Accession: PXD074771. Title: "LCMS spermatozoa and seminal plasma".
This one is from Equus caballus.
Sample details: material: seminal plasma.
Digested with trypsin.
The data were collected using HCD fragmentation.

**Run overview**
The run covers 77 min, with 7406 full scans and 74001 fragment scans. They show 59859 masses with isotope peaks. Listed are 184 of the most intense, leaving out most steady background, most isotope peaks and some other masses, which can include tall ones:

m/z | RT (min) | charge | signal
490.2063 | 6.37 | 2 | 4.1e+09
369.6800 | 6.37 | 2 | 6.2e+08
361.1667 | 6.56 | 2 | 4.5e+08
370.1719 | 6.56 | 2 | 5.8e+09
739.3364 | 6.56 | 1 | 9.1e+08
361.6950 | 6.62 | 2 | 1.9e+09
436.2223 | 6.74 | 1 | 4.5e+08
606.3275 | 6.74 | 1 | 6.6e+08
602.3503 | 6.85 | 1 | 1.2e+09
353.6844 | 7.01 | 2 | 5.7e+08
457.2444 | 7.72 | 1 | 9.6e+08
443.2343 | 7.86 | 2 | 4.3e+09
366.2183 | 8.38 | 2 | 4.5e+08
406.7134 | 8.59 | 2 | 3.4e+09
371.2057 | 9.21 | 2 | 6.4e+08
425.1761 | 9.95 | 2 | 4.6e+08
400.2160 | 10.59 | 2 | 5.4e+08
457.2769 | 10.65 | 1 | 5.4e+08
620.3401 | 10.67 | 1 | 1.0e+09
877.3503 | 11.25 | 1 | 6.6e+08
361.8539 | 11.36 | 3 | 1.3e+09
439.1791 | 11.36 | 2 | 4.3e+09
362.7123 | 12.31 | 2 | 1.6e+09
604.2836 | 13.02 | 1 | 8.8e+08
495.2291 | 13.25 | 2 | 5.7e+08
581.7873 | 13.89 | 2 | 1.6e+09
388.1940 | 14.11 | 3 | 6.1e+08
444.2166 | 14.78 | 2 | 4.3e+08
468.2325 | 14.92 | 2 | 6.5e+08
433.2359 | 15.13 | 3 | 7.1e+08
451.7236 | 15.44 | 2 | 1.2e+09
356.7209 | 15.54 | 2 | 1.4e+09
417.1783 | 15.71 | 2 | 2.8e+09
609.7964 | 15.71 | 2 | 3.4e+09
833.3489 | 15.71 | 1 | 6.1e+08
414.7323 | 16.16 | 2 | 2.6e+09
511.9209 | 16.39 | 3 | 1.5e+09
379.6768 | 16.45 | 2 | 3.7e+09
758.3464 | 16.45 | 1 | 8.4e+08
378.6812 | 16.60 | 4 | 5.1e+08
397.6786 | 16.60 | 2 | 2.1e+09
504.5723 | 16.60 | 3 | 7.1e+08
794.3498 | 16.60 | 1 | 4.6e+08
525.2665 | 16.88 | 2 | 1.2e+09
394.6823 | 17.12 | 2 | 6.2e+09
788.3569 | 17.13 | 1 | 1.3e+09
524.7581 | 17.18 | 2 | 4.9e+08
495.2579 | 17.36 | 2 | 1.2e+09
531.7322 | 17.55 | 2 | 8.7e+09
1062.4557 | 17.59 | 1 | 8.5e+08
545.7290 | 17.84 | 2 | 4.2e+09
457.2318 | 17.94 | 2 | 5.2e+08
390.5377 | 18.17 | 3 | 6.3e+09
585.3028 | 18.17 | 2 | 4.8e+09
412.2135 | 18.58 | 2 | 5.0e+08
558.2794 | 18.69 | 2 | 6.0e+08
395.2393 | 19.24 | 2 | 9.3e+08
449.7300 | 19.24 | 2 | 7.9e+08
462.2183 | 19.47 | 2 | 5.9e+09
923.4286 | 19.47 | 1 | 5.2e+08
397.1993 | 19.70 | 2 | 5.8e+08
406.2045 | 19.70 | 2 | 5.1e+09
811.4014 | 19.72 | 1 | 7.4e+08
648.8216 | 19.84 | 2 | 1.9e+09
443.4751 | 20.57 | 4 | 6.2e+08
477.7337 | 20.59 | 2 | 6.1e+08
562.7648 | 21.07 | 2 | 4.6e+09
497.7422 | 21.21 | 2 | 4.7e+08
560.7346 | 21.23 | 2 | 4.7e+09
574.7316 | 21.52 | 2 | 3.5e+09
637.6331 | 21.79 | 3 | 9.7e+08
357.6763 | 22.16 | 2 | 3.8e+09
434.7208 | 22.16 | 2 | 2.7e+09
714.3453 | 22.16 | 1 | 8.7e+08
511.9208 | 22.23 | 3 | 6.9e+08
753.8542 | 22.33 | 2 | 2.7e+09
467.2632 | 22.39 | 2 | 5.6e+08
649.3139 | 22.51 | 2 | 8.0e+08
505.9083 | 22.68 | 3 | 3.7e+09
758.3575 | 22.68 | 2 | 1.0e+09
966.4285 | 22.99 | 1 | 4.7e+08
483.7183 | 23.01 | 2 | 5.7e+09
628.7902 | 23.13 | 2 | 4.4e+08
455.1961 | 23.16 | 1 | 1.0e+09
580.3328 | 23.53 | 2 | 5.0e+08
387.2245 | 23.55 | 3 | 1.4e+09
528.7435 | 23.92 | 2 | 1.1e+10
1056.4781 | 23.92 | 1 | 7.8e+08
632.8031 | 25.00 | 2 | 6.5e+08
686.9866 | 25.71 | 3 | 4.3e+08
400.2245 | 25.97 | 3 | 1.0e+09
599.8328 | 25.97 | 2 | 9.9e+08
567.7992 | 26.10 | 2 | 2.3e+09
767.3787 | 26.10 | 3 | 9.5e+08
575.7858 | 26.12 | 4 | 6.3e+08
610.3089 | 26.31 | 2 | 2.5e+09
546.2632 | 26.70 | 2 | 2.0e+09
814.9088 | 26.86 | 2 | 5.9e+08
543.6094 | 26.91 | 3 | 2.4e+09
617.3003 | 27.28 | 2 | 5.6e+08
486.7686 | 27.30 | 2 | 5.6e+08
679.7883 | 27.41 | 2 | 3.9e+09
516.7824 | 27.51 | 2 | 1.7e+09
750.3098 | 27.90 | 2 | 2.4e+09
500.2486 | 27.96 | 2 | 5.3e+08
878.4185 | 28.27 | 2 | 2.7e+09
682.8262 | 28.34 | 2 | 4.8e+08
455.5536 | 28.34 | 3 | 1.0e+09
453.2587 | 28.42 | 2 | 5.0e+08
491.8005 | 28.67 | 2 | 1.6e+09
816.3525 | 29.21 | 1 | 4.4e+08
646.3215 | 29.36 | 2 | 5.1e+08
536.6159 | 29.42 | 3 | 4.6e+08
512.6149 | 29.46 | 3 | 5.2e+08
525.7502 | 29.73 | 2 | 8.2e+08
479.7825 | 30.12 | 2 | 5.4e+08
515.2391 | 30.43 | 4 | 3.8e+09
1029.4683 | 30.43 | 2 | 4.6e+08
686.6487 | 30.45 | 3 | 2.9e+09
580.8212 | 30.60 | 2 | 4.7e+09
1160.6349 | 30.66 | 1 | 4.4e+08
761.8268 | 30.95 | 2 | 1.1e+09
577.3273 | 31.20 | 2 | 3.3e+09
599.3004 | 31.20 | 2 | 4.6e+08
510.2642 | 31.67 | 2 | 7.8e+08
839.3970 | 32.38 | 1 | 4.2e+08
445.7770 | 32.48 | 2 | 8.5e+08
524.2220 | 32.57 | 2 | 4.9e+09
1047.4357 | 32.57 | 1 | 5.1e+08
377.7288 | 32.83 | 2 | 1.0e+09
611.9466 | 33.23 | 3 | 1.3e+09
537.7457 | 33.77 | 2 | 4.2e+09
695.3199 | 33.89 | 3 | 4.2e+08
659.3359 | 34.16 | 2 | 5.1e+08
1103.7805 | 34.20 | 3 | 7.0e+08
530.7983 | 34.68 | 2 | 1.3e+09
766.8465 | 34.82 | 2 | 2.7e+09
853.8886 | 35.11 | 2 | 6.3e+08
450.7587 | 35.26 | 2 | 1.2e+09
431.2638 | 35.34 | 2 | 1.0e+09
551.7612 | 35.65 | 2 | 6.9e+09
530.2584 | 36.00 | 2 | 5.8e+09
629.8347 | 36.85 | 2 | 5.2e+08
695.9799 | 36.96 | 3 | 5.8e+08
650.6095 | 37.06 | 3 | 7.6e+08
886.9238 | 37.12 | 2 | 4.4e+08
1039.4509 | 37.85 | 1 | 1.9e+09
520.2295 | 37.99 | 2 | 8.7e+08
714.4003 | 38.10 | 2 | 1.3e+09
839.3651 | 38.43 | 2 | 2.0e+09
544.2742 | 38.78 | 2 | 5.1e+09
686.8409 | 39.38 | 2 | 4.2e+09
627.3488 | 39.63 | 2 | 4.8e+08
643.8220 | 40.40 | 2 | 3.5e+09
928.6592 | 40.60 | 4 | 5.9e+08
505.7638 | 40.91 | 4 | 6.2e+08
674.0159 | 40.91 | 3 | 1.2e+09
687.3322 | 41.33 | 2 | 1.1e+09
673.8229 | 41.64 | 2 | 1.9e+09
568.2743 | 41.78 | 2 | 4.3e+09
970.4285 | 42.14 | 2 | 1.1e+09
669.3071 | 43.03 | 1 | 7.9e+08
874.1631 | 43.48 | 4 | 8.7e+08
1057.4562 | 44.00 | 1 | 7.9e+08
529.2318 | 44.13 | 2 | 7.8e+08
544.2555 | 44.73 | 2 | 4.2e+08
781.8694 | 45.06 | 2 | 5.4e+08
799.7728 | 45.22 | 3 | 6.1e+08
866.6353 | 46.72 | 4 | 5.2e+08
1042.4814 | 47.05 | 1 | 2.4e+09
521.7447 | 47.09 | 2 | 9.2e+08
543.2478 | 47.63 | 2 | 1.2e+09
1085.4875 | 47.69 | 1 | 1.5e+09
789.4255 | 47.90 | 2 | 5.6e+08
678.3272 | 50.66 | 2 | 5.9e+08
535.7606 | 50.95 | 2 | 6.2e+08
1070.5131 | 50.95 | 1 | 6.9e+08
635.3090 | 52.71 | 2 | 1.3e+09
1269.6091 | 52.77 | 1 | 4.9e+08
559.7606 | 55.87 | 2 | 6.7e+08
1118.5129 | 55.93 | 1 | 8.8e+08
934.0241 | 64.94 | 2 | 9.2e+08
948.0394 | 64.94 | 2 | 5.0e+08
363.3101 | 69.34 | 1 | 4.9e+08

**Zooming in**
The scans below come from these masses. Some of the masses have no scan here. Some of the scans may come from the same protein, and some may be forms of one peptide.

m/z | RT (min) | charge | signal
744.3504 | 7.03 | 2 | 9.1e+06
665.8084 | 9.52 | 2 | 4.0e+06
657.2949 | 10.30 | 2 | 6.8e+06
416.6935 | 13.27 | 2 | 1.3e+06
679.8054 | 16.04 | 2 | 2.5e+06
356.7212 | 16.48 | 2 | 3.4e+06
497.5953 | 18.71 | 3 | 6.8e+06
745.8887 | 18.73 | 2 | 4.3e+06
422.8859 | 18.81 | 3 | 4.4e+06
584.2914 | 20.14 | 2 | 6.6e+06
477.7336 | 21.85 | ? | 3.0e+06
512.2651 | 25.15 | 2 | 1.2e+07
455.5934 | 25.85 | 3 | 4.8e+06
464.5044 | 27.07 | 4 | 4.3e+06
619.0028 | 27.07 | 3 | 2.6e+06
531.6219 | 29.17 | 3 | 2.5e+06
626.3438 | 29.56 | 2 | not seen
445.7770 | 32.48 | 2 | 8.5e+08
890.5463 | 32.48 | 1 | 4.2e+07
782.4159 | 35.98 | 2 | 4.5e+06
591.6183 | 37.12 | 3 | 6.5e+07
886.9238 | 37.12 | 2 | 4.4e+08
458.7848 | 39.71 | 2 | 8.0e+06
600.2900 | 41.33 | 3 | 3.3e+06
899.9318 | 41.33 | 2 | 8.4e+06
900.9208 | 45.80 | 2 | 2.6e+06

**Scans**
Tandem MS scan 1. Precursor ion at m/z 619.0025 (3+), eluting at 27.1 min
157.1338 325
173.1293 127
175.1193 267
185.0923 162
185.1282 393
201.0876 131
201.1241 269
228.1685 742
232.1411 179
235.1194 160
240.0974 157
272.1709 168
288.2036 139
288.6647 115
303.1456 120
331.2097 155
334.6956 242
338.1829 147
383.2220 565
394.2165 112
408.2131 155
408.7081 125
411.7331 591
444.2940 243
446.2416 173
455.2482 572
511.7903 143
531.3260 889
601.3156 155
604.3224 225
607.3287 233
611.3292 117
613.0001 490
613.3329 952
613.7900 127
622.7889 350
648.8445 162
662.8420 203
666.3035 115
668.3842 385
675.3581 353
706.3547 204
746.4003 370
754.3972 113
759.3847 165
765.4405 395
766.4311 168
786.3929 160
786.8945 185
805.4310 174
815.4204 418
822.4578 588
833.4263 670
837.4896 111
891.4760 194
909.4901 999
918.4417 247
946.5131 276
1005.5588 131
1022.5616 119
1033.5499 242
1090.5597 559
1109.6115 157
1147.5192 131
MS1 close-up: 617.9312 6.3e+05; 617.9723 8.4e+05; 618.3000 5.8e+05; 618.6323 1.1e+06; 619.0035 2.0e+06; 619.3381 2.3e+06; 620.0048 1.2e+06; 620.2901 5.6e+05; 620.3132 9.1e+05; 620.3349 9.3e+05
Best hit: YRGNLAASLSGPHSIVGR
Reliability: 0.99
Other candidates: none close
Source protein: Superoxide dismutase [Cu-Zn] (SOD3, A0A9L0SUY6)
Peak annotations:
157.1338 int(LA-28)
173.1293 int(SL-28)
175.1193 y1
185.1282 int(LA)
201.1241 int(SL)
232.1411 y2
235.1194 int(PH)
303.1456 b2-17
331.2097 y3
334.6956 y6^2+
338.1829 b6^2+
383.2220 y7^2+
408.2131 b8-18^2+
408.7081 b8-17^2+
411.7331 y8^2+
444.2940 y4
446.2416 y9-18^2+
455.2482 y9^2+
511.7903 y10^2+
531.3260 y5
604.3224 b5
613.0001 precursor-18^3+
613.3329 precursor-17^3+
662.8420 b13^2+
668.3842 y6
675.3581 b6
706.3547 b14^2+
746.4003 b7
765.4405 y7
805.4310 y8-17
815.4204 b8-18
822.4578 y8
833.4263 b8
891.4760 y9-18
909.4901 y9
946.5131 b9
1005.5588 y10-17
1033.5499 b10
1090.5597 b11
1109.6115 y11

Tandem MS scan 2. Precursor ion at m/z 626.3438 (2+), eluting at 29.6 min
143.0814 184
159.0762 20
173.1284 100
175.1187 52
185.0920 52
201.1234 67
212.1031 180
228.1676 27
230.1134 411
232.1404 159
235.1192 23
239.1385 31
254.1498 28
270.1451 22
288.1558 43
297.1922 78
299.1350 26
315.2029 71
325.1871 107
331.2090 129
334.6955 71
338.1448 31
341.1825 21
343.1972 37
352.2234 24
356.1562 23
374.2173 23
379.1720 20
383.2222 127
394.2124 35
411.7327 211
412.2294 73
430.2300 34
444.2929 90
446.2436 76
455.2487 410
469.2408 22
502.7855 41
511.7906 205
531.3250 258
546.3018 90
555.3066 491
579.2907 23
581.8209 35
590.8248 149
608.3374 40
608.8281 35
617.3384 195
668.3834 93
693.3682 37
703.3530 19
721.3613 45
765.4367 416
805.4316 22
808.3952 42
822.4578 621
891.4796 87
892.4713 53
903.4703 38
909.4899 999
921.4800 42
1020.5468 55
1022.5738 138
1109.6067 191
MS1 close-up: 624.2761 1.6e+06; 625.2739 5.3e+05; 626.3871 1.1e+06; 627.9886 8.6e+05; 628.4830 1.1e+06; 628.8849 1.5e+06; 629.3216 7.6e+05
Compared with scan 1, this peptide measures about 603.31 Da lighter. The peaks in common include that scan's y7, y7^2+, y8, y8^2+, y9, y9^2+, y10^2+ and y11. Moved by the same mass: scan 1's b8 to 230.1134 (b3 here), b9 to 343.1972 (b4 here), b10 to 430.2300 (b5 here).
Best hit: AASLSGPHSIVGR
Reliability: 0.99
Other candidates: none close
Source protein: Superoxide dismutase [Cu-Zn] (SOD3, A0A9L0SUY6)
Peak annotations:
143.0814 b2
159.0762 int(AS)
173.1284 int(SL-28)
175.1187 y1
201.1234 int(SL)
212.1031 b3-18
230.1134 b3
232.1404 y2
235.1192 int(PH)
270.1451 int(SLS-18)
288.1558 int(SLS)
315.2029 a4
325.1871 b4-18
331.2090 y3
334.6955 y6^2+
343.1972 b4
374.2173 y7-18^2+
379.1720 int(SGPH)
383.2222 y7^2+
411.7327 y8^2+
430.2300 b5
444.2929 y4
446.2436 y9-18^2+
455.2487 y9^2+
469.2408 b6-18
502.7855 y10-18^2+
511.7906 y10^2+
531.3250 y5
546.3018 y11-18^2+
555.3066 y11^2+
581.8209 y12-18^2+
590.8248 y12^2+
617.3384 precursor-18^2+
668.3834 y6
693.3682 a8
703.3530 b8-18
721.3613 b8
765.4367 y7
805.4316 y8-17
808.3952 b9
822.4578 y8
891.4796 y9-18
892.4713 y9-17
903.4703 b10-18
909.4899 y9
921.4800 b10
1020.5468 b11
1022.5738 y10
1109.6067 y11

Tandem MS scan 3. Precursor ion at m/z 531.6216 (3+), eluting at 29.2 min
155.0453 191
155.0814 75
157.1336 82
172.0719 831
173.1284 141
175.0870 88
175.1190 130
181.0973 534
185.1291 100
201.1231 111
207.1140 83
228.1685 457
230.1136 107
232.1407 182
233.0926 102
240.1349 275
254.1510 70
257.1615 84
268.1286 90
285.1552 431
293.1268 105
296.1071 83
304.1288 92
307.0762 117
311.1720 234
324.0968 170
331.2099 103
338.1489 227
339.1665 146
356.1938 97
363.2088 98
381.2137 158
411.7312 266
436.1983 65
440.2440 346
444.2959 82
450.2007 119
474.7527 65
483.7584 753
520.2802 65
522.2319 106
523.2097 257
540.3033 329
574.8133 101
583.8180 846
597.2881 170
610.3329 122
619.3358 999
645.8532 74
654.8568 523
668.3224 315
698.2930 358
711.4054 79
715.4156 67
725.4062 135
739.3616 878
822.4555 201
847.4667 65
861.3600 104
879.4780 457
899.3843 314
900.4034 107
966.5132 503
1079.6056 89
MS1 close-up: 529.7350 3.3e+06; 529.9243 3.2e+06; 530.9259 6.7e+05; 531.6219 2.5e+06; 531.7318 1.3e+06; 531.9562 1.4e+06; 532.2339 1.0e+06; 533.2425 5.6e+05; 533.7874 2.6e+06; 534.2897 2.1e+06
Relative to scan 1, the neutral mass is about 262.14 Da lighter. The peaks in common include scan 1's y1, y2, y3 and y4.
Best hit: GNLAASLSGPH[Carbamidomethyl]SIVGR
Reliability: 0.75
Other candidates: none close
Source protein: Superoxide dismutase [Cu-Zn] (SOD3, A0A9L0SUY6), if the peptide is right
Peak annotations:
155.0453 b2-17
155.0814 int(GP)
157.1336 int(LA-28)
172.0719 b2
173.1284 int(SL-28)
175.1190 y1
185.1291 int(LA)
201.1231 int(SL)
230.1136 int(AAS)
232.1407 y2
257.1615 a3
268.1286 b3-17
285.1552 b3
331.2099 y3
339.1665 b4-17
356.1938 b4
363.2088 y6^2+
411.7312 y7^2+
440.2440 y8^2+
444.2959 y4
474.7527 y9-18^2+
483.7584 y9^2+
540.3033 y10^2+
574.8133 y11-18^2+
583.8180 y11^2+
610.3329 y12-18^2+
619.3358 y12^2+
645.8532 y13-18^2+
654.8568 y13^2+
711.4054 y14^2+
725.4062 y6
822.4555 y7
879.4780 y8
966.5132 y9
1079.6056 y10

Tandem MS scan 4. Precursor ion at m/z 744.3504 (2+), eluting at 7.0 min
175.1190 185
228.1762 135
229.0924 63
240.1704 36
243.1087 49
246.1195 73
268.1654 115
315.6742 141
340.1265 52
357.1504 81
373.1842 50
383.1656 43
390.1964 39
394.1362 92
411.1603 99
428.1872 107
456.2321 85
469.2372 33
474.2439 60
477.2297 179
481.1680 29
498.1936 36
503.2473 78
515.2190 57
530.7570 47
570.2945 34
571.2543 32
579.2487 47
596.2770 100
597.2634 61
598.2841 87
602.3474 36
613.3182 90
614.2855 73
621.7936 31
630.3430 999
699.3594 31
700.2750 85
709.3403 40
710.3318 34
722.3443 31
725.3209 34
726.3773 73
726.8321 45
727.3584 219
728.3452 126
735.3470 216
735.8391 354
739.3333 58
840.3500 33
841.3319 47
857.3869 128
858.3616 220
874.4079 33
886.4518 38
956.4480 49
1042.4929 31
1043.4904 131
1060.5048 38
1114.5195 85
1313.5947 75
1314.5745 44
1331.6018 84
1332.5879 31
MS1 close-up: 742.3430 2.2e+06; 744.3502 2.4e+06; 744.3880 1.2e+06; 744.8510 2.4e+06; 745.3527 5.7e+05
Best hit: GGNQASVEN[Deamidated]GNAGRR
Reliability: 0.99
Other candidates: none close
Source protein: Superoxide dismutase [Cu-Zn] (SOD3, A0A9L0SUY6)
Peak annotations:
175.1190 y1
229.0924 b3
243.1087 int(NQ)
340.1265 b4-17
357.1504 b4
373.1842 y7^2+
411.1603 b5-17
428.1872 b5
498.1936 b6-17
515.2190 b6
530.7570 y10^2+
596.2770 b7-18
597.2634 b7-17
613.3182 y6-17
614.2855 b7
621.7936 y12-17^2+
630.3430 y6
725.3209 b8-18
728.3452 y7-17
735.3470 precursor-18^2+
735.8391 precursor-17^2+
840.3500 b9-18
841.3319 b9-17
857.3869 y8-17
858.3616 b9
874.4079 y8
956.4480 y9-17
1042.4929 y10-18
1043.4904 y10-17
1060.5048 y10
1114.5195 y11-17
1313.5947 b14

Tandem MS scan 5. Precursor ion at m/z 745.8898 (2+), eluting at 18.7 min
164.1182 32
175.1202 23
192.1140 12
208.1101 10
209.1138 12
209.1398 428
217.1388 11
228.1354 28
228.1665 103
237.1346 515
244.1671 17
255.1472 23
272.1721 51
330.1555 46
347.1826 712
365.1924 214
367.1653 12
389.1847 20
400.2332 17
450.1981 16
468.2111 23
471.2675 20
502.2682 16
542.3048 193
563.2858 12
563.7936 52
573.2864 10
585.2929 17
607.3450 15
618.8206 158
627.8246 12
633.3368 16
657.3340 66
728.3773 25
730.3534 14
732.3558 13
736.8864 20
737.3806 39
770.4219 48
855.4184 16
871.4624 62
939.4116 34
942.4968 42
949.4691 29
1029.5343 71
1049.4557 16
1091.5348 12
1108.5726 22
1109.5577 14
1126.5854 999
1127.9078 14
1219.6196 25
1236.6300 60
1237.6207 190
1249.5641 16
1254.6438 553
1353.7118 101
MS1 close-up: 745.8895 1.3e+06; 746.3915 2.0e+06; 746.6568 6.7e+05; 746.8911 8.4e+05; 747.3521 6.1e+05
Best hit: HVQPSATLDAAQPR
Reliability: 0.99
Other candidates: none close
Source protein: Superoxide dismutase [Cu-Zn] (SOD3, A0A9L0SUY6)
Peak annotations:
175.1202 y1
209.1398 a2
228.1354 int(VQ)
237.1346 b2
255.1472 y2-17
272.1721 y2
347.1826 b3-18
365.1924 b3
400.2332 y3
471.2675 y4
542.3048 y5
563.7936 y11^2+
618.8206 y12-18^2+
627.8246 y12^2+
657.3340 y6
736.8864 precursor-18^2+
737.3806 precursor-17^2+
770.4219 y7
871.4624 y8
942.4968 y9
949.4691 b9
1029.5343 y10
1091.5348 b11
1108.5726 y11-18
1109.5577 y11-17
1126.5854 y11
1219.6196 b12
1236.6300 y12-18
1237.6207 y12-17
1254.6438 y12
1353.7118 y13

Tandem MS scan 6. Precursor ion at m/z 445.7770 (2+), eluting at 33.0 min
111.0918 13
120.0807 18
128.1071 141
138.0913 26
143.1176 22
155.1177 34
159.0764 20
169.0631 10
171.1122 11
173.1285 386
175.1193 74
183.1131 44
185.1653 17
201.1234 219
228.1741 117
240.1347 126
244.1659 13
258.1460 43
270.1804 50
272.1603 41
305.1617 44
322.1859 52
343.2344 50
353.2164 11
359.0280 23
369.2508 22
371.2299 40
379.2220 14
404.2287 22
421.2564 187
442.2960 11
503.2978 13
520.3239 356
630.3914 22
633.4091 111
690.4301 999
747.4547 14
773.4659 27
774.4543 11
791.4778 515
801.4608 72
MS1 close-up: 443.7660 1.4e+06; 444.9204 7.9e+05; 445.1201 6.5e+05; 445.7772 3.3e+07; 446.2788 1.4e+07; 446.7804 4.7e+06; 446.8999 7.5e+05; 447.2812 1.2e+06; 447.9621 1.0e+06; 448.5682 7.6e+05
Best hit: VTGLVVFR
Reliability: 0.99
Other candidates: none close
Source protein: Superoxide dismutase [Cu-Zn] (SOD3, A0A9L0SUY6)
Peak annotations:
120.0807 F immonium
143.1176 int(GL-28)
159.0764 int(TG)
171.1122 int(GL)
173.1285 a2
175.1193 y1
183.1131 b2-18
201.1234 b2
240.1347 b3-18
258.1460 b3
270.1804 int(GLV)
272.1603 int(TGL)
305.1617 y2-17
322.1859 y2
343.2344 a4
353.2164 b4-18
369.2508 int(GLVV)
371.2299 b4
404.2287 y3-17
421.2564 y3
503.2978 y4-17
520.3239 y4
633.4091 y5
690.4301 y6
773.4659 y7-18
774.4543 y7-17
791.4778 y7

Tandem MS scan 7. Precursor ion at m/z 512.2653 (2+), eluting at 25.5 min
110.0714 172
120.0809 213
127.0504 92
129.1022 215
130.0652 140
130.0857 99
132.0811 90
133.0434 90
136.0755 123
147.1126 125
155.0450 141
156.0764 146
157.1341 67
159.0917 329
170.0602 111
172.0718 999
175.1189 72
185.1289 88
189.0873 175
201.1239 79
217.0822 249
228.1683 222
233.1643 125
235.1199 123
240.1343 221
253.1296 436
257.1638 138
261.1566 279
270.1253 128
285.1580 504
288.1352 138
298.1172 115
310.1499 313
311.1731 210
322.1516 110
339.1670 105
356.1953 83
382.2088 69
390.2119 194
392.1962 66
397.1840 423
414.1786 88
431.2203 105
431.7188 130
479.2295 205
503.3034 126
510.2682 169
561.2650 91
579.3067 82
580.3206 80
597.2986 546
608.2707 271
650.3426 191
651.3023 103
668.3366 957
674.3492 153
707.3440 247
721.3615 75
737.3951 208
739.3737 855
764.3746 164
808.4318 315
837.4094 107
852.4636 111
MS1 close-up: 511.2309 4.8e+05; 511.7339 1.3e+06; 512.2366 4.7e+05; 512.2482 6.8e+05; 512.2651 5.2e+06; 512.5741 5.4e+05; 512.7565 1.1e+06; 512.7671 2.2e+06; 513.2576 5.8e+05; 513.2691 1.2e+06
Best hit: GNLAASLSGPH
Reliability: 0.99
Other candidates: none close
Source protein: Superoxide dismutase [Cu-Zn] (SOD3, A0A9L0SUY6)
Peak annotations:
110.0714 H immonium
155.0450 b2-17
156.0764 y1
157.1341 int(LA-28)
172.0718 b2
185.1289 int(LA)
201.1239 int(SL)
235.1199 y2-18
253.1296 y2
257.1638 a3
285.1580 b3
310.1499 y3
339.1670 b4-17
356.1953 b4
397.1840 y4
510.2682 y5
597.2986 y6
668.3366 y7
721.3615 y8-18
739.3737 y8
852.4636 y9

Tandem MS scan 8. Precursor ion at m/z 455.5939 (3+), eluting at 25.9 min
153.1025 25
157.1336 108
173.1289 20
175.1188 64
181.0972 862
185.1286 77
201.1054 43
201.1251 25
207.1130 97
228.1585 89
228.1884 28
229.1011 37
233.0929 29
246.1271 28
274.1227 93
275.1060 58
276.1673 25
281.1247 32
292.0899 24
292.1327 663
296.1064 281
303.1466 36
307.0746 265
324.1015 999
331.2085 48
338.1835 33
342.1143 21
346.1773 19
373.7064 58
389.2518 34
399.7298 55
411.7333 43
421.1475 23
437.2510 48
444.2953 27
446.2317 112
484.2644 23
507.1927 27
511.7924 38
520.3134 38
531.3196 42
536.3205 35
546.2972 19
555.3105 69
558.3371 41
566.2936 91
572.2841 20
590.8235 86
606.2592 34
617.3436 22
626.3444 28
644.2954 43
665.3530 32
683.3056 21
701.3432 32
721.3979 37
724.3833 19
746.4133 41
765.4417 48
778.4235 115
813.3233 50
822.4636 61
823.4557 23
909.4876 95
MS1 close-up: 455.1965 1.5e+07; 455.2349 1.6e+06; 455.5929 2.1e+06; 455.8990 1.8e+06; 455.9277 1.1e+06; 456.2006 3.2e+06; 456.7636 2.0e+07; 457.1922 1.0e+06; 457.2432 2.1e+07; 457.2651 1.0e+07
Against scan 2, this peptide measures about 113.09 Da heavier. Shared peaks include that scan's y5, y7, y8, y8^2+, y9, y10^2+, y11^2+ and y12^2+.
Best hit: LAASLSGPHSIVGR
Reliability: 0.99
Other candidates: none close
Source protein: Superoxide dismutase [Cu-Zn] (SOD3, A0A9L0SUY6)
Peak annotations:
157.1336 a2
175.1188 y1
185.1286 b2
331.2085 y3
411.7333 y8^2+
444.2953 y4
511.7924 y10^2+
531.3196 y5
546.2972 y11-18^2+
555.3105 y11^2+
590.8235 y12^2+
617.3436 y13-18^2+
626.3444 y13^2+
765.4417 y7
822.4636 y8
909.4876 y9

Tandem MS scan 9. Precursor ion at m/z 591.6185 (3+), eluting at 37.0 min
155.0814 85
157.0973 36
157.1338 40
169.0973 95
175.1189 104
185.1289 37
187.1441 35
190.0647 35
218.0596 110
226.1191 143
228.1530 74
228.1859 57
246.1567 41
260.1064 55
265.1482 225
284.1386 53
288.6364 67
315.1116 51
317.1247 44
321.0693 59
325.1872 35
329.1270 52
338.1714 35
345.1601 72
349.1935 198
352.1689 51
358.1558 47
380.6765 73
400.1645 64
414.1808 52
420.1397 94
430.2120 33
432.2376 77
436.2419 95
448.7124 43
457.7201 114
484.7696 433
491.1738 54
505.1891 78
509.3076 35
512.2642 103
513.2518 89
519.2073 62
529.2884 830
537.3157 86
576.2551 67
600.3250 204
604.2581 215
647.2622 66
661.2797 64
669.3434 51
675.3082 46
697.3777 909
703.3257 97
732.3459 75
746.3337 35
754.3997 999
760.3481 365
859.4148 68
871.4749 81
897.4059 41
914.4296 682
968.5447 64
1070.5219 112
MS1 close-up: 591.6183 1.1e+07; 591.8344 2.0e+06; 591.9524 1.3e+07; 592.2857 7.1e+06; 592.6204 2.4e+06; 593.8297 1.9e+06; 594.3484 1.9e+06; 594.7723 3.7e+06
Best hit: LAC[Carbamidomethyl]C[Carbamidomethyl]VVGVC[Carbamidomethyl]GPAPWAR
Reliability: 0.99
Other candidates: none close
Source protein: Superoxide dismutase [Cu-Zn] (SOD3, A0A9L0SUY6)
Peak annotations:
155.0814 int(GP)
157.0973 int(VG)
157.1338 a2
169.0973 int(PA)
175.1189 y1
185.1289 b2
190.0647 int(C[Carbamidomethyl]G-28)
218.0596 int(C[Carbamidomethyl]G)
226.1191 int(GPA)
246.1567 y2
260.1064 int(C[Carbamidomethyl]V)
265.1482 y4^2+
284.1386 int(PW)
315.1116 int(C[Carbamidomethyl]GP)
321.0693 int(C[Carbamidomethyl]C[Carbamidomethyl])
345.1601 b3
349.1935 y6^2+
414.1808 int(VC[Carbamidomethyl]GP)
420.1397 int(C[Carbamidomethyl]C[Carbamidomethyl]V)
432.2376 y3
457.7201 y8^2+
491.1738 int(AC[Carbamidomethyl]C[Carbamidomethyl]V)
505.1891 b4
512.2642 y4-17
519.2073 int(C[Carbamidomethyl]C[Carbamidomethyl]VV)
529.2884 y4
600.3250 y5
604.2581 b5
697.3777 y6
703.3257 b6
754.3997 y7
760.3481 b7
859.4148 b8
897.4059 y8-17
914.4296 y8
1070.5219 y10

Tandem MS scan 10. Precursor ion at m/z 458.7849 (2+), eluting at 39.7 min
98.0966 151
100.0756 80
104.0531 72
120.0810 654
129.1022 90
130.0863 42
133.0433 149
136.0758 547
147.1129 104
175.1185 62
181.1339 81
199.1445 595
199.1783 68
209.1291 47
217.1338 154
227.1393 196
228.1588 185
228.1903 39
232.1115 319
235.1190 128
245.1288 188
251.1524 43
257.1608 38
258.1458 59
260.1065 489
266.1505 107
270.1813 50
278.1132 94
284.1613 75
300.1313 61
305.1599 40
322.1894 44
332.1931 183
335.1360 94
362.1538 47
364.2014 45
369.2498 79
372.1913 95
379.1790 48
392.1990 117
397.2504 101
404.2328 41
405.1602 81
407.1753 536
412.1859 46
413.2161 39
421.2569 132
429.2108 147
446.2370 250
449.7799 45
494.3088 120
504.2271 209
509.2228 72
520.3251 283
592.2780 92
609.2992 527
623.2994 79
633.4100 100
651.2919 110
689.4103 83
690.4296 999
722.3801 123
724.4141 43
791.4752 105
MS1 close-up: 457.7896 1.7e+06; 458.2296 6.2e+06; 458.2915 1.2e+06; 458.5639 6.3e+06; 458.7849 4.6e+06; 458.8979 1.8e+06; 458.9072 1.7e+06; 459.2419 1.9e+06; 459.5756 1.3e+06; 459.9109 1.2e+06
Compared with scan 6, this peptide measures about 26.02 Da heavier. Shared peaks include scan 6's y1, y2, y3, y4, y5, y6 and y7. Shifted by that mass: that scan's b2 to 227.1393, b3 to 284.1613, b4 to 397.2504.
Best hit: [Delta:H(2)C(2)]-VTGLVVFR
Reliability: 0.85
Other candidates: none close
Source protein: Superoxide dismutase [Cu-Zn] (SOD3, A0A9L0SUY6)
Peak annotations:
98.0966 a1
120.0810 F immonium
175.1185 y1
199.1445 a2
209.1291 b2-18
227.1393 b2
266.1505 b3-18
270.1813 int(GLV)
284.1613 b3
305.1599 y2-17
322.1894 y2
369.2498 a4
397.2504 b4
404.2328 y3-17
421.2569 y3
449.7799 precursor-18^2+
520.3251 y4
633.4100 y5
690.4296 y6
791.4752 y7

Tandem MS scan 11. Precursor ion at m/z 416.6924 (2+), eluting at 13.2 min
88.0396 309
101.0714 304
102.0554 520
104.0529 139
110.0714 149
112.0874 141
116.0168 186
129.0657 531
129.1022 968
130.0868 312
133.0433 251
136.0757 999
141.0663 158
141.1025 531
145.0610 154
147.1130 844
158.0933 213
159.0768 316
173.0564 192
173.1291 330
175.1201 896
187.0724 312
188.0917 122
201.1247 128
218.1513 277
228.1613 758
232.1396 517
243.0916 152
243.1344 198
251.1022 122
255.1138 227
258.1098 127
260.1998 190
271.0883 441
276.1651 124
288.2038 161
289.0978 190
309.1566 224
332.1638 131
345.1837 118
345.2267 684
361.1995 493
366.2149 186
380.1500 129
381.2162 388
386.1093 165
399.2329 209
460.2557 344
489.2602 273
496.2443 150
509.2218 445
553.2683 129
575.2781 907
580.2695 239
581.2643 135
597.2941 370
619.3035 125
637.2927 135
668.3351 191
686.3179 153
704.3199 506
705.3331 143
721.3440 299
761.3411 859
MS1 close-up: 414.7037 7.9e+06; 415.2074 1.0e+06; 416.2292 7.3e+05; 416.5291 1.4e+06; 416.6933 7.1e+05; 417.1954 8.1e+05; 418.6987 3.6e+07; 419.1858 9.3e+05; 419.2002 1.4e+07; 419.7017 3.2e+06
Best hit: AGEDDLGR
Reliability: 0.99
Other candidates: none close
Source protein: Superoxide dismutase [Cu-Zn] (SOD3, A0A9L0SUY6)
Peak annotations:
88.0396 D immonium
101.0714 a2
102.0554 E immonium
112.0874 R-17 immonium
129.0657 b2
158.0933 y1-17
175.1201 y1
232.1396 y2
258.1098 b3
345.2267 y3
460.2557 y4
575.2781 y5
686.3179 y6-18
704.3199 y6
761.3411 y7

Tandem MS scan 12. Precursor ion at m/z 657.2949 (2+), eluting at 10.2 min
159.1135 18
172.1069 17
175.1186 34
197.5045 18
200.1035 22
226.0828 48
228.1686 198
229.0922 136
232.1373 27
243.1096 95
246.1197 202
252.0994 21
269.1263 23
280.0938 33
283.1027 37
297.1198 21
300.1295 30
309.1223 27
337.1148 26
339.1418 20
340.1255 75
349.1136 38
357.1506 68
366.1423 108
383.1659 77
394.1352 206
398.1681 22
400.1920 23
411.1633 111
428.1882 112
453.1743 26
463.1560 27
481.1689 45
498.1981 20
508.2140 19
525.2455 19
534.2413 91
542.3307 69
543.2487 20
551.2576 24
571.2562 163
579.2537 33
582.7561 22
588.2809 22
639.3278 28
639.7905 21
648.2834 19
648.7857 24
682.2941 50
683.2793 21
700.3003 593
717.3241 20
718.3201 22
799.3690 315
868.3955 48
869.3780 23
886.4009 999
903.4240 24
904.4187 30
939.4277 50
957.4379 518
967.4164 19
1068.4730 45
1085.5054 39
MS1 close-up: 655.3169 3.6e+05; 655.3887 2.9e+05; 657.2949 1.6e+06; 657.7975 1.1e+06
Best hit: unknown

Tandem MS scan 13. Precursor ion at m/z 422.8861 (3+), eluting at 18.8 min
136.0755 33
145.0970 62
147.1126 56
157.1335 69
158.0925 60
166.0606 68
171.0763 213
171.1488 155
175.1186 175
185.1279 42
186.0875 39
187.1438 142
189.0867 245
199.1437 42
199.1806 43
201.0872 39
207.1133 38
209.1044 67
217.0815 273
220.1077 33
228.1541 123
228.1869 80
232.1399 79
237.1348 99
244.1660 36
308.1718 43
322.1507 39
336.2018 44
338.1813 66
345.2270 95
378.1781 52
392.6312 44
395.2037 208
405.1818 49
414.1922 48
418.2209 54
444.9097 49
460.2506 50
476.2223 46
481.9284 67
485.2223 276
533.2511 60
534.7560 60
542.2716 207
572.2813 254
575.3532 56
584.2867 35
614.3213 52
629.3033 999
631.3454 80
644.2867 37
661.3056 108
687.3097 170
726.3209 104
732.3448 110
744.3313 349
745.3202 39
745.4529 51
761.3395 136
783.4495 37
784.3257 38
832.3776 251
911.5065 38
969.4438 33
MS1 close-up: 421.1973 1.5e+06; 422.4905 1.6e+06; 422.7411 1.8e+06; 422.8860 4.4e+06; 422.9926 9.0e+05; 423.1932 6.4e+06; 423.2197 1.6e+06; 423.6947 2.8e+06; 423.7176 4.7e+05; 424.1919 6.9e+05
Against scan 11, this peptide measures about 434.27 Da heavier. The peaks in common include that scan's y1, y2, y3, y4 and y7.
Best hit: VVVHAGEDDLGR
Reliability: 0.99
Other candidates: none close
Source protein: Superoxide dismutase [Cu-Zn] (SOD3, A0A9L0SUY6)
Peak annotations:
158.0925 y1-17
171.1488 a2
175.1186 y1
199.1437 b2
232.1399 y2
308.1718 int(VHA)
336.2018 int(VVH)
345.2270 y3
460.2506 y4
485.2223 y9^2+
534.7560 y10^2+
584.2867 y11^2+
761.3395 y7
832.3776 y8
969.4438 y9

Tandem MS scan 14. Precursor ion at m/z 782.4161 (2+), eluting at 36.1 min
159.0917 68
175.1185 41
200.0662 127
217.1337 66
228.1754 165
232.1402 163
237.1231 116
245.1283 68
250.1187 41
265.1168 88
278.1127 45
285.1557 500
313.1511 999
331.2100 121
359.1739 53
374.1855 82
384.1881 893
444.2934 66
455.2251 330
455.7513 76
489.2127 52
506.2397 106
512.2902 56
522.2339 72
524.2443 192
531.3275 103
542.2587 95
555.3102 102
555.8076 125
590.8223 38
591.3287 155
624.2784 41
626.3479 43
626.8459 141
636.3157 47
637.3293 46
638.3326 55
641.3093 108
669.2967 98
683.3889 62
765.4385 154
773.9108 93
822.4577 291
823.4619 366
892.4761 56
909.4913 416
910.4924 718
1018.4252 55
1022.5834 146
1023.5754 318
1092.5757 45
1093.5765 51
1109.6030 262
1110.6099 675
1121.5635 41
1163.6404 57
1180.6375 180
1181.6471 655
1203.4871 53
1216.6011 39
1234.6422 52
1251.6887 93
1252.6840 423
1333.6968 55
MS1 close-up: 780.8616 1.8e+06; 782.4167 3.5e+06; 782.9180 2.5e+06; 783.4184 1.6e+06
Compared with scan 8, this peptide measures about 199.06 Da heavier. Recurring here: scan 8's y4, y5, y7, y8, y9, y11^2+, y12^2+ and y13^2+. Shifted by that mass: scan 8's b2 to 384.1881 (b4 here).
Best hit: [Formyl]-GNLAASLSGPHSIVGR
Reliability: 0.85
Other candidates: none close
Source protein: Superoxide dismutase [Cu-Zn] (SOD3, A0A9L0SUY6)
Peak annotations:
175.1185 y1
200.0662 b2
232.1402 y2
285.1557 a3
313.1511 b3
331.2100 y3
384.1881 b4
444.2934 y4
455.2251 b5
524.2443 b6-18
531.3275 y5
542.2587 b6
555.3102 y11^2+
555.8076 y11^2+ isotope
590.8223 y12^2+
591.3287 int(PHSIVG)
626.3479 y13^2+
637.3293 b7-18
765.4385 y7
773.9108 precursor-17^2+
822.4577 y8
892.4761 y9-17
909.4913 y9
1022.5834 y10
1092.5757 y11-17
1093.5765 y11-17 isotope
1109.6030 y11
1180.6375 y12
1216.6011 b13-17
1234.6422 y13-17
1251.6887 y13

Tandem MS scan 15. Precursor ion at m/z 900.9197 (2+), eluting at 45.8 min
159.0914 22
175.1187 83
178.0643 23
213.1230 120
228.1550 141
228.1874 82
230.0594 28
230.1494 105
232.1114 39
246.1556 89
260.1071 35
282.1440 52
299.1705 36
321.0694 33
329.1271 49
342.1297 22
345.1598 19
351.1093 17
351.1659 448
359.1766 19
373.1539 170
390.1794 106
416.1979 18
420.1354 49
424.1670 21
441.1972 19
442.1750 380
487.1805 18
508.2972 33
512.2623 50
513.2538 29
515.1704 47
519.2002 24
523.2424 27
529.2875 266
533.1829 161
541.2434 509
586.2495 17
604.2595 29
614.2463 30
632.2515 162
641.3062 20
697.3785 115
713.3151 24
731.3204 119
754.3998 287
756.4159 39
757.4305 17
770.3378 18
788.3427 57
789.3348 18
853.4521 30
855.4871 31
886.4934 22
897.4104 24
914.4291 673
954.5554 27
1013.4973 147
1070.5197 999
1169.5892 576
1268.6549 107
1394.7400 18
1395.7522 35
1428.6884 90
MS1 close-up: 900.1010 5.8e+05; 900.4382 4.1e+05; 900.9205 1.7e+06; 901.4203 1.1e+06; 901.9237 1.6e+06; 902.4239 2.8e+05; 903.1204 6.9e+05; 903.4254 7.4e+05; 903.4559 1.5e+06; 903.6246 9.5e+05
Against scan 9, this peptide measures about 27.99 Da heavier. The peaks in common include scan 9's y1, y2, y4, y6, y7, y8 and y10. Shifted by that mass: that scan's b2 to 213.1230, b3 to 373.1539, b4 to 533.1829, b5 to 632.2515, b6 to 731.3204.
Best hit: [Formyl]-LAC[Carbamidomethyl]C[Carbamidomethyl]VVGVC[Carbamidomethyl]GPAPWAR
Reliability: 0.85
Other candidates: none close
Source protein: Superoxide dismutase [Cu-Zn] (SOD3, A0A9L0SUY6)
Peak annotations:
159.0914 W immonium
175.1187 y1
213.1230 b2
232.1114 int(C[Carbamidomethyl]V-28)
246.1556 y2
260.1071 int(C[Carbamidomethyl]V)
321.0694 int(C[Carbamidomethyl]C[Carbamidomethyl])
345.1598 a3
359.1766 int(C[Carbamidomethyl]VV)
373.1539 b3
416.1979 int(C[Carbamidomethyl]VVG)
420.1354 int(C[Carbamidomethyl]C[Carbamidomethyl]V)
512.2623 y4-17
515.1704 b4-18
529.2875 y4
533.1829 b4
604.2595 a5
614.2463 b5-18
632.2515 b5
697.3785 y6
713.3151 b6-18
731.3204 b6
754.3998 y7
770.3378 b7-18
788.3427 b7
897.4104 y8-17
914.4291 y8
1013.4973 y9
1070.5197 y10
1169.5892 y11
1268.6549 y12
1428.6884 y13

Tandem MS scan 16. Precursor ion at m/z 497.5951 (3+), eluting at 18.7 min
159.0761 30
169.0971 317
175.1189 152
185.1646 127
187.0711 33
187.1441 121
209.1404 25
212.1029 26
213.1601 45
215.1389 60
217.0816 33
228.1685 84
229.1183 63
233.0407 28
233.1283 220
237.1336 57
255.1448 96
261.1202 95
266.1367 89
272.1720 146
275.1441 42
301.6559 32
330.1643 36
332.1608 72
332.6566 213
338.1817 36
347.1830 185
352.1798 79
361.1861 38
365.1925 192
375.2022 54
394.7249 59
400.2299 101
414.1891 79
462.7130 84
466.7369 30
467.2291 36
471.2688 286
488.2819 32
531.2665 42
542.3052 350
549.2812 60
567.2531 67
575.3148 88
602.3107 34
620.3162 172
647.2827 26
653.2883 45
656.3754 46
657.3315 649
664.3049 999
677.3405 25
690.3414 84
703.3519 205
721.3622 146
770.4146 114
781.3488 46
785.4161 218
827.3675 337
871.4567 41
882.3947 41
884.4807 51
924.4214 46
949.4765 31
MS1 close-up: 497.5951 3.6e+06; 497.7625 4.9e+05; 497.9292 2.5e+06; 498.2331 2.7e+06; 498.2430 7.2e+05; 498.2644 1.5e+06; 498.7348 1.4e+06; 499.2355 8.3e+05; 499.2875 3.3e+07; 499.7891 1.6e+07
The same neutral mass as scan 5, at another charge and at about the same time. The peaks in common include scan 5's y1, y2, y3, y4, y5, y6, y7 and y8.
Best hit: HVQPSATLDAAQPR
Reliability: 0.99
Other candidates: none close
Source protein: Superoxide dismutase [Cu-Zn] (SOD3, A0A9L0SUY6)
Peak annotations:
159.0761 int(SA)
175.1189 y1
187.0711 int(DA)
187.1441 int(TL-28)
209.1404 a2
215.1389 int(TL)
229.1183 int(LD)
237.1336 b2
255.1448 y2-17
266.1367 b5-18^2+
272.1720 y2
275.1441 b5^2+
301.6559 b6-18^2+
330.1643 int(TLD)
347.1830 b3-18
352.1798 b7-18^2+
361.1861 b7^2+
365.1925 b3
400.2299 y3
471.2688 y4
531.2665 b5-18
542.3052 y5
549.2812 b5
602.3107 b6-18
620.3162 b6
657.3315 y6
703.3519 b7-18
721.3622 b7
770.4146 y7
871.4567 y8
949.4765 b9

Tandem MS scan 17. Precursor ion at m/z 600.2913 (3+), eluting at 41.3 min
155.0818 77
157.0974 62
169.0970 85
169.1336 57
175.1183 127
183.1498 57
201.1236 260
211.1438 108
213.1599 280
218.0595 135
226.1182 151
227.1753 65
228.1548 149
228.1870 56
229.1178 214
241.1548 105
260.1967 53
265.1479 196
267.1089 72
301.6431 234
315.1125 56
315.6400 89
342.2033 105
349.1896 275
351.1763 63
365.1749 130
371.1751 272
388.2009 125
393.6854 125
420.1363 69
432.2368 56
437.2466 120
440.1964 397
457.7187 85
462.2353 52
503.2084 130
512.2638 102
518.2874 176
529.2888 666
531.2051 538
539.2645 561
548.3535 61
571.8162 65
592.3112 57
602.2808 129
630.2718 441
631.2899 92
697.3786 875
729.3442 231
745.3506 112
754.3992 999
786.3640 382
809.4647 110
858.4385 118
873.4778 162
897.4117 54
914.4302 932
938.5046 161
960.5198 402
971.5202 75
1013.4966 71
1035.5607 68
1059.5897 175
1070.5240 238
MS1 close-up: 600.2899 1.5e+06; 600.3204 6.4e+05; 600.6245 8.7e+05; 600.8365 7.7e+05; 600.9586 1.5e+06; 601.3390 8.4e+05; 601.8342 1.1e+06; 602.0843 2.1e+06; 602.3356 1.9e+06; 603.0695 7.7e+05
Relative to scan 9, the neutral mass is about 26.02 Da heavier. The peaks in common include that scan's y4, y4^2+, y6, y6^2+, y7, y8, y8^2+ and y10. Moved by the same mass: that scan's b2 to 211.1438, b3 to 371.1751, b4 to 531.2051, b5 to 630.2718, b6 to 729.3442.
Best hit: [Delta:H(2)C(2)]-LAC[Carbamidomethyl]C[Carbamidomethyl]VVGVC[Carbamidomethyl]GPAPWAR
Reliability: 0.90
Other candidates: none close
Source protein: Superoxide dismutase [Cu-Zn] (SOD3, A0A9L0SUY6)
Peak annotations:
155.0818 int(GP)
157.0974 int(VG)
169.0970 int(PA)
175.1183 y1
183.1498 a2
211.1438 b2
218.0595 int(C[Carbamidomethyl]G)
226.1182 int(GPA)
265.1479 y4^2+
315.1125 int(C[Carbamidomethyl]GP)
349.1896 y6^2+
371.1751 b3
420.1363 int(C[Carbamidomethyl]C[Carbamidomethyl]V)
432.2368 y3
457.7187 y8^2+
503.2084 a4
512.2638 y4-17
529.2888 y4
531.2051 b4
602.2808 a5
630.2718 b5
697.3786 y6
729.3442 b6
754.3992 y7
786.3640 b7
897.4117 y8-17
914.4302 y8
1013.4966 y9
1070.5240 y10

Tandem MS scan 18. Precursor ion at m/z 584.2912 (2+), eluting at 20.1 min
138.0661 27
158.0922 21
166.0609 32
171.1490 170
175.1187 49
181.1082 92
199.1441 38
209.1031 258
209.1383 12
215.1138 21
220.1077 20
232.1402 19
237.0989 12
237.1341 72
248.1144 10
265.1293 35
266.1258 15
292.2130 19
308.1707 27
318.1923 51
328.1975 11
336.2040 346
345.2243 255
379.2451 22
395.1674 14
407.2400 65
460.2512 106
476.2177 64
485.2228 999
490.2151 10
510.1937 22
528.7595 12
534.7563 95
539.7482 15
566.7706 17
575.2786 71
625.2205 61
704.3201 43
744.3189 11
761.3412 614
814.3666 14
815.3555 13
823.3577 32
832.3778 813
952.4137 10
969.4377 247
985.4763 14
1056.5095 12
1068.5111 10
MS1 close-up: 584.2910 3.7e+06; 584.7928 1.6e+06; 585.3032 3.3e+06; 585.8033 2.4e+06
Compared with scan 13, the neutral mass is about 99.07 Da lighter. Recurring here: that scan's y2, y3, y4, y7, y8, y9, y9^2+ and y10^2+.
Best hit: VVHAGEDDLGR
Reliability: 0.99
Other candidates: none close
Source protein: Superoxide dismutase [Cu-Zn] (SOD3, A0A9L0SUY6)
Peak annotations:
158.0922 y1-17
171.1490 a2
175.1187 y1
181.1082 int(HA-28)
199.1441 b2
209.1031 int(HA)
209.1383 int(VH-28)
215.1138 y2-17
232.1402 y2
237.1341 int(VH)
266.1258 int(HAG)
308.1707 int(VHA)
318.1923 b3-18
328.1975 y3-17
336.2040 b3
345.2243 y3
379.2451 a4
395.1674 int(HAGE)
407.2400 b4
460.2512 y4
476.2177 y9-18^2+
485.2228 y9^2+
534.7563 y10^2+
575.2786 y5
704.3201 y6
744.3189 y7-17
761.3412 y7
814.3666 y8-18
815.3555 y8-17
823.3577 b8
832.3778 y8
952.4137 y9-17
969.4377 y9
1068.5111 y10

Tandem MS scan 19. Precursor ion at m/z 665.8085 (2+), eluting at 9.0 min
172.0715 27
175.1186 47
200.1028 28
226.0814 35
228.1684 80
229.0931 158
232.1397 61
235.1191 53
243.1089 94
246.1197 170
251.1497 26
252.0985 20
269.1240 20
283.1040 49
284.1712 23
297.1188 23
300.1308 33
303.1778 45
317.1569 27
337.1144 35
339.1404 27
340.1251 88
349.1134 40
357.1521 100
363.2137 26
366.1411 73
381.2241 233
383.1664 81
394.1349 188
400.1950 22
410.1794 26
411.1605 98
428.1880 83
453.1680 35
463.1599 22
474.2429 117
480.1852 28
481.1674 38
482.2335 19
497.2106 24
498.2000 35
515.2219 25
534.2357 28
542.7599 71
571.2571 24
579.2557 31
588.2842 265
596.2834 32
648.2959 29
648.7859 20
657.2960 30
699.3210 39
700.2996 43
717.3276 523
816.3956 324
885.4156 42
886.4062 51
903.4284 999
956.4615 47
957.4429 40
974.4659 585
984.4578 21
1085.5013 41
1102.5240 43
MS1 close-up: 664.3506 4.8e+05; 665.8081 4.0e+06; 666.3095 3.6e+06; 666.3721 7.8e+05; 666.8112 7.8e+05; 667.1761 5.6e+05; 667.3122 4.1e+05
Relative to scan 4, the neutral mass is about 157.08 Da lighter. Shared peaks include that scan's b3, b4, b5, b6 and y1. Shifted by that mass: that scan's y8 to 717.3276 (y7 here), y10 to 903.4284 (y9 here).
Best hit: GGNQASVENGNAGR
Reliability: 0.99
Other candidates: none close
Source protein: Superoxide dismutase [Cu-Zn] (SOD3, A0A9L0SUY6)
Peak annotations:
172.0715 int(GN)
175.1186 y1
200.1028 int(QA)
229.0931 b3
232.1397 y2
243.1089 int(NQ)
300.1308 int(GNQ)
303.1778 y3
339.1404 b4-18
340.1251 b4-17
357.1521 b4
400.1950 y4-17
410.1794 b5-18
411.1605 b5-17
428.1880 b5
474.2429 y5
497.2106 b6-18
515.2219 b6
542.7599 y11-18^2+
571.2571 y6-17
588.2842 y6
596.2834 b7-18
657.2960 precursor-17^2+
699.3210 y7-18
700.2996 y7-17
717.3276 y7
816.3956 y8
885.4156 y9-18
886.4062 y9-17
903.4284 y9
956.4615 y10-18
957.4429 y10-17
974.4659 y10
1085.5013 y11-17
1102.5240 y11

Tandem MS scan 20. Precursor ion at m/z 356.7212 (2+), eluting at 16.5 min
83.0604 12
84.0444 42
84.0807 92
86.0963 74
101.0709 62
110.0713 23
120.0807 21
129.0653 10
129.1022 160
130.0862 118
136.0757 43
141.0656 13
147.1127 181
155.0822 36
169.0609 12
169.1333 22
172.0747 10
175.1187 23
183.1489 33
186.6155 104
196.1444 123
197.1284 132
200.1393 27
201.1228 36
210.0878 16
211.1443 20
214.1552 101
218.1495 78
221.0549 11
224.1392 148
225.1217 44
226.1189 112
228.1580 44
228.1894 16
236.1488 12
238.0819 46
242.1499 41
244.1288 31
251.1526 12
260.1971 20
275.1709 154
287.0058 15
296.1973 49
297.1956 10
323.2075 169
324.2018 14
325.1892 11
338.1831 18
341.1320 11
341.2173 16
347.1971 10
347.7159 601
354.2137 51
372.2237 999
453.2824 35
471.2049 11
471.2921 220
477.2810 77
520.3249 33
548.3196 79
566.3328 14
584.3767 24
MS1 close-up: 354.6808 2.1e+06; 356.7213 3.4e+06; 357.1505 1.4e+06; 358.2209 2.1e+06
Best hit: QLVPGAK
Reliability: 0.99
Other candidates: none close
Source protein: Superoxide dismutase [Cu-Zn] (SOD3, A0A9L0SUY6)
Peak annotations:
84.0444 Q-17 immonium
84.0807 K-17 immonium
86.0963 L/I immonium
101.0709 a1
129.0653 int(GA)
129.1022 y1-18
130.0862 y1-17
147.1127 y1
155.0822 int(PG)
169.1333 int(VP-28)
186.6155 y4^2+
197.1284 int(VP)
200.1393 y2-18
201.1228 y2-17
214.1552 a2
218.1495 y2
224.1392 b2-18
225.1217 b2-17
226.1189 int(PGA)
236.1488 y5^2+
242.1499 b2
275.1709 y3
323.2075 b3-18
325.1892 int(VPGA)
341.2173 b3
347.7159 precursor-18^2+
354.2137 y4-18
372.2237 y4
471.2921 y5
477.2810 b5-18
548.3196 b6-18
566.3328 b6
584.3767 y6

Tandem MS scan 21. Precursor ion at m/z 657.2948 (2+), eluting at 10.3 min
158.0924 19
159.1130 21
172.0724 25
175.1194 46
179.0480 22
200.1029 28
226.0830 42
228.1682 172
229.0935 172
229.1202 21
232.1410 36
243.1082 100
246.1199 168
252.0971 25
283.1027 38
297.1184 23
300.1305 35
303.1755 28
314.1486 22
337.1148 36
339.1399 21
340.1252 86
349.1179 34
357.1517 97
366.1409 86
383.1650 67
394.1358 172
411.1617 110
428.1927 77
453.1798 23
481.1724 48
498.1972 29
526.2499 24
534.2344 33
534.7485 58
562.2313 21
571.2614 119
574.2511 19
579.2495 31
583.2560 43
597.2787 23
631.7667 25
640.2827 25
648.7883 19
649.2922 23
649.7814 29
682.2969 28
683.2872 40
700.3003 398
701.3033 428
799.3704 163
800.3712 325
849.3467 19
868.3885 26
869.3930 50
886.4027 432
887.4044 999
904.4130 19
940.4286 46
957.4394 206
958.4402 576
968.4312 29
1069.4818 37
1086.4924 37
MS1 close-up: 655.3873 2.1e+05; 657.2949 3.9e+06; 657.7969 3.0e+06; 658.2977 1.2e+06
Best hit: GGNQASVENGN[Ammonia-loss]AGR
Reliability: 0.50
Other candidates: GGNQASVEN[Ammonia-loss]GNAGR (prob. 0.25)
Source protein: Superoxide dismutase [Cu-Zn] (SOD3, A0A9L0SUY6), if the peptide is right
Peak annotations for the first candidate:
158.0924 y1-17
175.1194 y1
226.0830 int(GN[Ammonia-loss]A)
229.0935 b3
232.1410 y2
283.1027 int(GN[Ammonia-loss]AG)
300.1305 int(GNQ)
303.1755 y3
314.1486 int(NQA)
339.1399 b4-18
340.1252 b4-17
357.1517 b4
383.1650 y4-17
411.1617 b5-17
428.1927 b5
498.1972 b6-17
571.2614 y6
648.7883 precursor-17^2+
649.2922 precursor-17^2+ isotope
682.2969 y7-18
700.3003 y7
799.3704 y8
868.3885 y9-18
886.4027 y9
957.4394 y10

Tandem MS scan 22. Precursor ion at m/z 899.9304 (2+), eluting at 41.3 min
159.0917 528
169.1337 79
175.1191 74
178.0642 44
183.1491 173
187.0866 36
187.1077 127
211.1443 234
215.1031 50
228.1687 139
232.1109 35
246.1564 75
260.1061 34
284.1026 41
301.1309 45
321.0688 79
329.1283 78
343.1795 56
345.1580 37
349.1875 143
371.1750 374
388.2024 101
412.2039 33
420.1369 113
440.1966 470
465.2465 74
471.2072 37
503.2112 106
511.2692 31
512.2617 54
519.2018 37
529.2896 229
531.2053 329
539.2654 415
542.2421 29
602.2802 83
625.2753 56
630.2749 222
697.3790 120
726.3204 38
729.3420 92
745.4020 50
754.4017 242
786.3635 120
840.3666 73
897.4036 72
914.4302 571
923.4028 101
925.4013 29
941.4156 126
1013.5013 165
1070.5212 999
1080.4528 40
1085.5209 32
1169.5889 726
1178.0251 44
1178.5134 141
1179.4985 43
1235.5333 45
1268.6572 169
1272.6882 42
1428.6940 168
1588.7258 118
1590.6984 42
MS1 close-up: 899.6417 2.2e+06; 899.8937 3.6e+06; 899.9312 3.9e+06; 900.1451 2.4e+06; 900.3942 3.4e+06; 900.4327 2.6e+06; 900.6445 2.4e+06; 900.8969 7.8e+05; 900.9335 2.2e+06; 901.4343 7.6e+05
Same neutral mass as scan 17, in a different charge state and at about the same time. Shared peaks include scan 17's b7, y1, y4, y6, y7, y8, y9 and y10.
Best hit: [Delta:H(2)C(2)]-LAC[Carbamidomethyl]C[Carbamidomethyl]VVGVC[Carbamidomethyl]GPAPWAR
Reliability: 0.90
Other candidates: none close
Source protein: Superoxide dismutase [Cu-Zn] (SOD3, A0A9L0SUY6)
Peak annotations:
159.0917 W immonium
175.1191 y1
183.1491 a2
211.1443 b2
232.1109 int(C[Carbamidomethyl]V-28)
246.1564 y2
260.1061 int(C[Carbamidomethyl]V)
321.0688 int(C[Carbamidomethyl]C[Carbamidomethyl])
343.1795 a3
371.1750 b3
420.1369 int(C[Carbamidomethyl]C[Carbamidomethyl]V)
503.2112 a4
512.2617 y4-17
529.2896 y4
531.2053 b4
602.2802 a5
630.2749 b5
697.3790 y6
729.3420 b6
754.4017 y7
786.3635 b7
897.4036 y8-17
914.4302 y8
1013.5013 y9
1070.5212 y10
1169.5889 y11
1268.6572 y12
1428.6940 y13
1588.7258 y14

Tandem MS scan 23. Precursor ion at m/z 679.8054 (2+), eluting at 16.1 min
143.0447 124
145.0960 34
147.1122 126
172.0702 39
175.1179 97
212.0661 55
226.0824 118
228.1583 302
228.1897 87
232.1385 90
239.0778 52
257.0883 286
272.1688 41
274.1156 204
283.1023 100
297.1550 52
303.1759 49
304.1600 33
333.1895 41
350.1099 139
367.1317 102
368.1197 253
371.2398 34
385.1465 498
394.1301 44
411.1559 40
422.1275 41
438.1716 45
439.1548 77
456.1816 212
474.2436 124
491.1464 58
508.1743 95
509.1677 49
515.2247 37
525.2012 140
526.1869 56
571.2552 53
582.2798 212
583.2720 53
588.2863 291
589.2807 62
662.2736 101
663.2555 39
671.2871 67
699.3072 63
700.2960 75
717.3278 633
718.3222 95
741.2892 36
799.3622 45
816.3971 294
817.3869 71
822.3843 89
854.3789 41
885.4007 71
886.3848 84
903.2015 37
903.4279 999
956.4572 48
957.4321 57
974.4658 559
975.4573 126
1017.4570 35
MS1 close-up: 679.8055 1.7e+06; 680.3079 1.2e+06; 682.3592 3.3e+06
Against scan 19, the neutral mass is about 27.99 Da heavier. Shared peaks include scan 19's y2, y3, y5, y6, y7, y8, y9 and y10. Moved by the same mass: that scan's b3 to 257.0883, b4 to 385.1465, b5 to 456.1816.
Best hit: [Formyl]-GGNQASVENGNAGR
Reliability: 0.65
Other candidates: none close
Source protein: Superoxide dismutase [Cu-Zn] (SOD3, A0A9L0SUY6), if the peptide is right
Peak annotations:
143.0447 b2
172.0702 int(GN)
175.1179 y1
232.1385 y2
239.0778 b3-18
257.0883 b3
303.1759 y3
367.1317 b4-18
368.1197 b4-17
385.1465 b4
438.1716 b5-18
439.1548 b5-17
456.1816 b5
474.2436 y5
525.2012 b6-18
526.1869 b6-17
571.2552 y6-17
588.2863 y6
671.2871 precursor-17^2+
699.3072 y7-18
700.2960 y7-17
717.3278 y7
799.3622 y8-17
816.3971 y8
903.4279 y9
956.4572 y10-18
957.4321 y10-17
974.4658 y10

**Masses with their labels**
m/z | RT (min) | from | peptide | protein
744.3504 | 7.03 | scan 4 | GGNQASVEN[Deamidated]GNAGRR | SOD3
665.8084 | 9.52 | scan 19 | GGNQASVENGNAGR | SOD3
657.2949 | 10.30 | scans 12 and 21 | GGNQASVENGN[Ammonia-loss]AGR (only a guess) | SOD3, if the peptide is right
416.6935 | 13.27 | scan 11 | AGEDDLGR | SOD3
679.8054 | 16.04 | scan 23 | [Formyl]-GGNQASVENGNAGR (uncertain) | SOD3, if the peptide is right
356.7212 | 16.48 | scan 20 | QLVPGAK | SOD3
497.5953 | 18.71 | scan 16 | HVQPSATLDAAQPR | SOD3
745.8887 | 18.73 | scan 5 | HVQPSATLDAAQPR | SOD3
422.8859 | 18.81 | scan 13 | VVVHAGEDDLGR | SOD3
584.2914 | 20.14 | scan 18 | VVHAGEDDLGR | SOD3
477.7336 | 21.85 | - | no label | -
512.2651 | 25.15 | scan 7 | GNLAASLSGPH | SOD3
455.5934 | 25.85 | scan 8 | LAASLSGPHSIVGR | SOD3
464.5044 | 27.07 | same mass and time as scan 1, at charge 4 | YRGNLAASLSGPHSIVGR | SOD3
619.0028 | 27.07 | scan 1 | YRGNLAASLSGPHSIVGR | SOD3
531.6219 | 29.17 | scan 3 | GNLAASLSGPH[Carbamidomethyl]SIVGR (uncertain) | SOD3, if the peptide is right
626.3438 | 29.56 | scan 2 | AASLSGPHSIVGR | SOD3
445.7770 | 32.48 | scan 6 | VTGLVVFR | SOD3
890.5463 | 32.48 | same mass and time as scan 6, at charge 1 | VTGLVVFR | SOD3
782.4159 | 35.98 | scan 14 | [Formyl]-GNLAASLSGPHSIVGR | SOD3
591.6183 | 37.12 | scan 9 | LAC[Carbamidomethyl]C[Carbamidomethyl]VVGVC[Carbamidomethyl]GPAPWAR | SOD3
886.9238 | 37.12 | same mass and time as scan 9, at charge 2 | LAC[Carbamidomethyl]C[Carbamidomethyl]VVGVC[Carbamidomethyl]GPAPWAR | SOD3
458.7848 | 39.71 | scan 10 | [Delta:H(2)C(2)]-VTGLVVFR | SOD3
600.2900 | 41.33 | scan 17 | [Delta:H(2)C(2)]-LAC[Carbamidomethyl]C[Carbamidomethyl]VVGVC[Carbamidomethyl]GPAPWAR | SOD3
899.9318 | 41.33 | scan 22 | [Delta:H(2)C(2)]-LAC[Carbamidomethyl]C[Carbamidomethyl]VVGVC[Carbamidomethyl]GPAPWAR | SOD3
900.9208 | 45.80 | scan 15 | [Formyl]-LAC[Carbamidomethyl]C[Carbamidomethyl]VVGVC[Carbamidomethyl]GPAPWAR | SOD3

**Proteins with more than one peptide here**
- Scans 1, 2, 4, 5, 6, 7, 8, 9, 10, 11, 13, 14, 15, 16, 17, 18, 19, 20 and 22: 14 peptides of Superoxide dismutase [Cu-Zn] (SOD3, A0A9L0SUY6). These scans cover residues 120-148, 215-232 and 234-276 of its 296 residues. Scans 3, 21 and 23 may belong here too.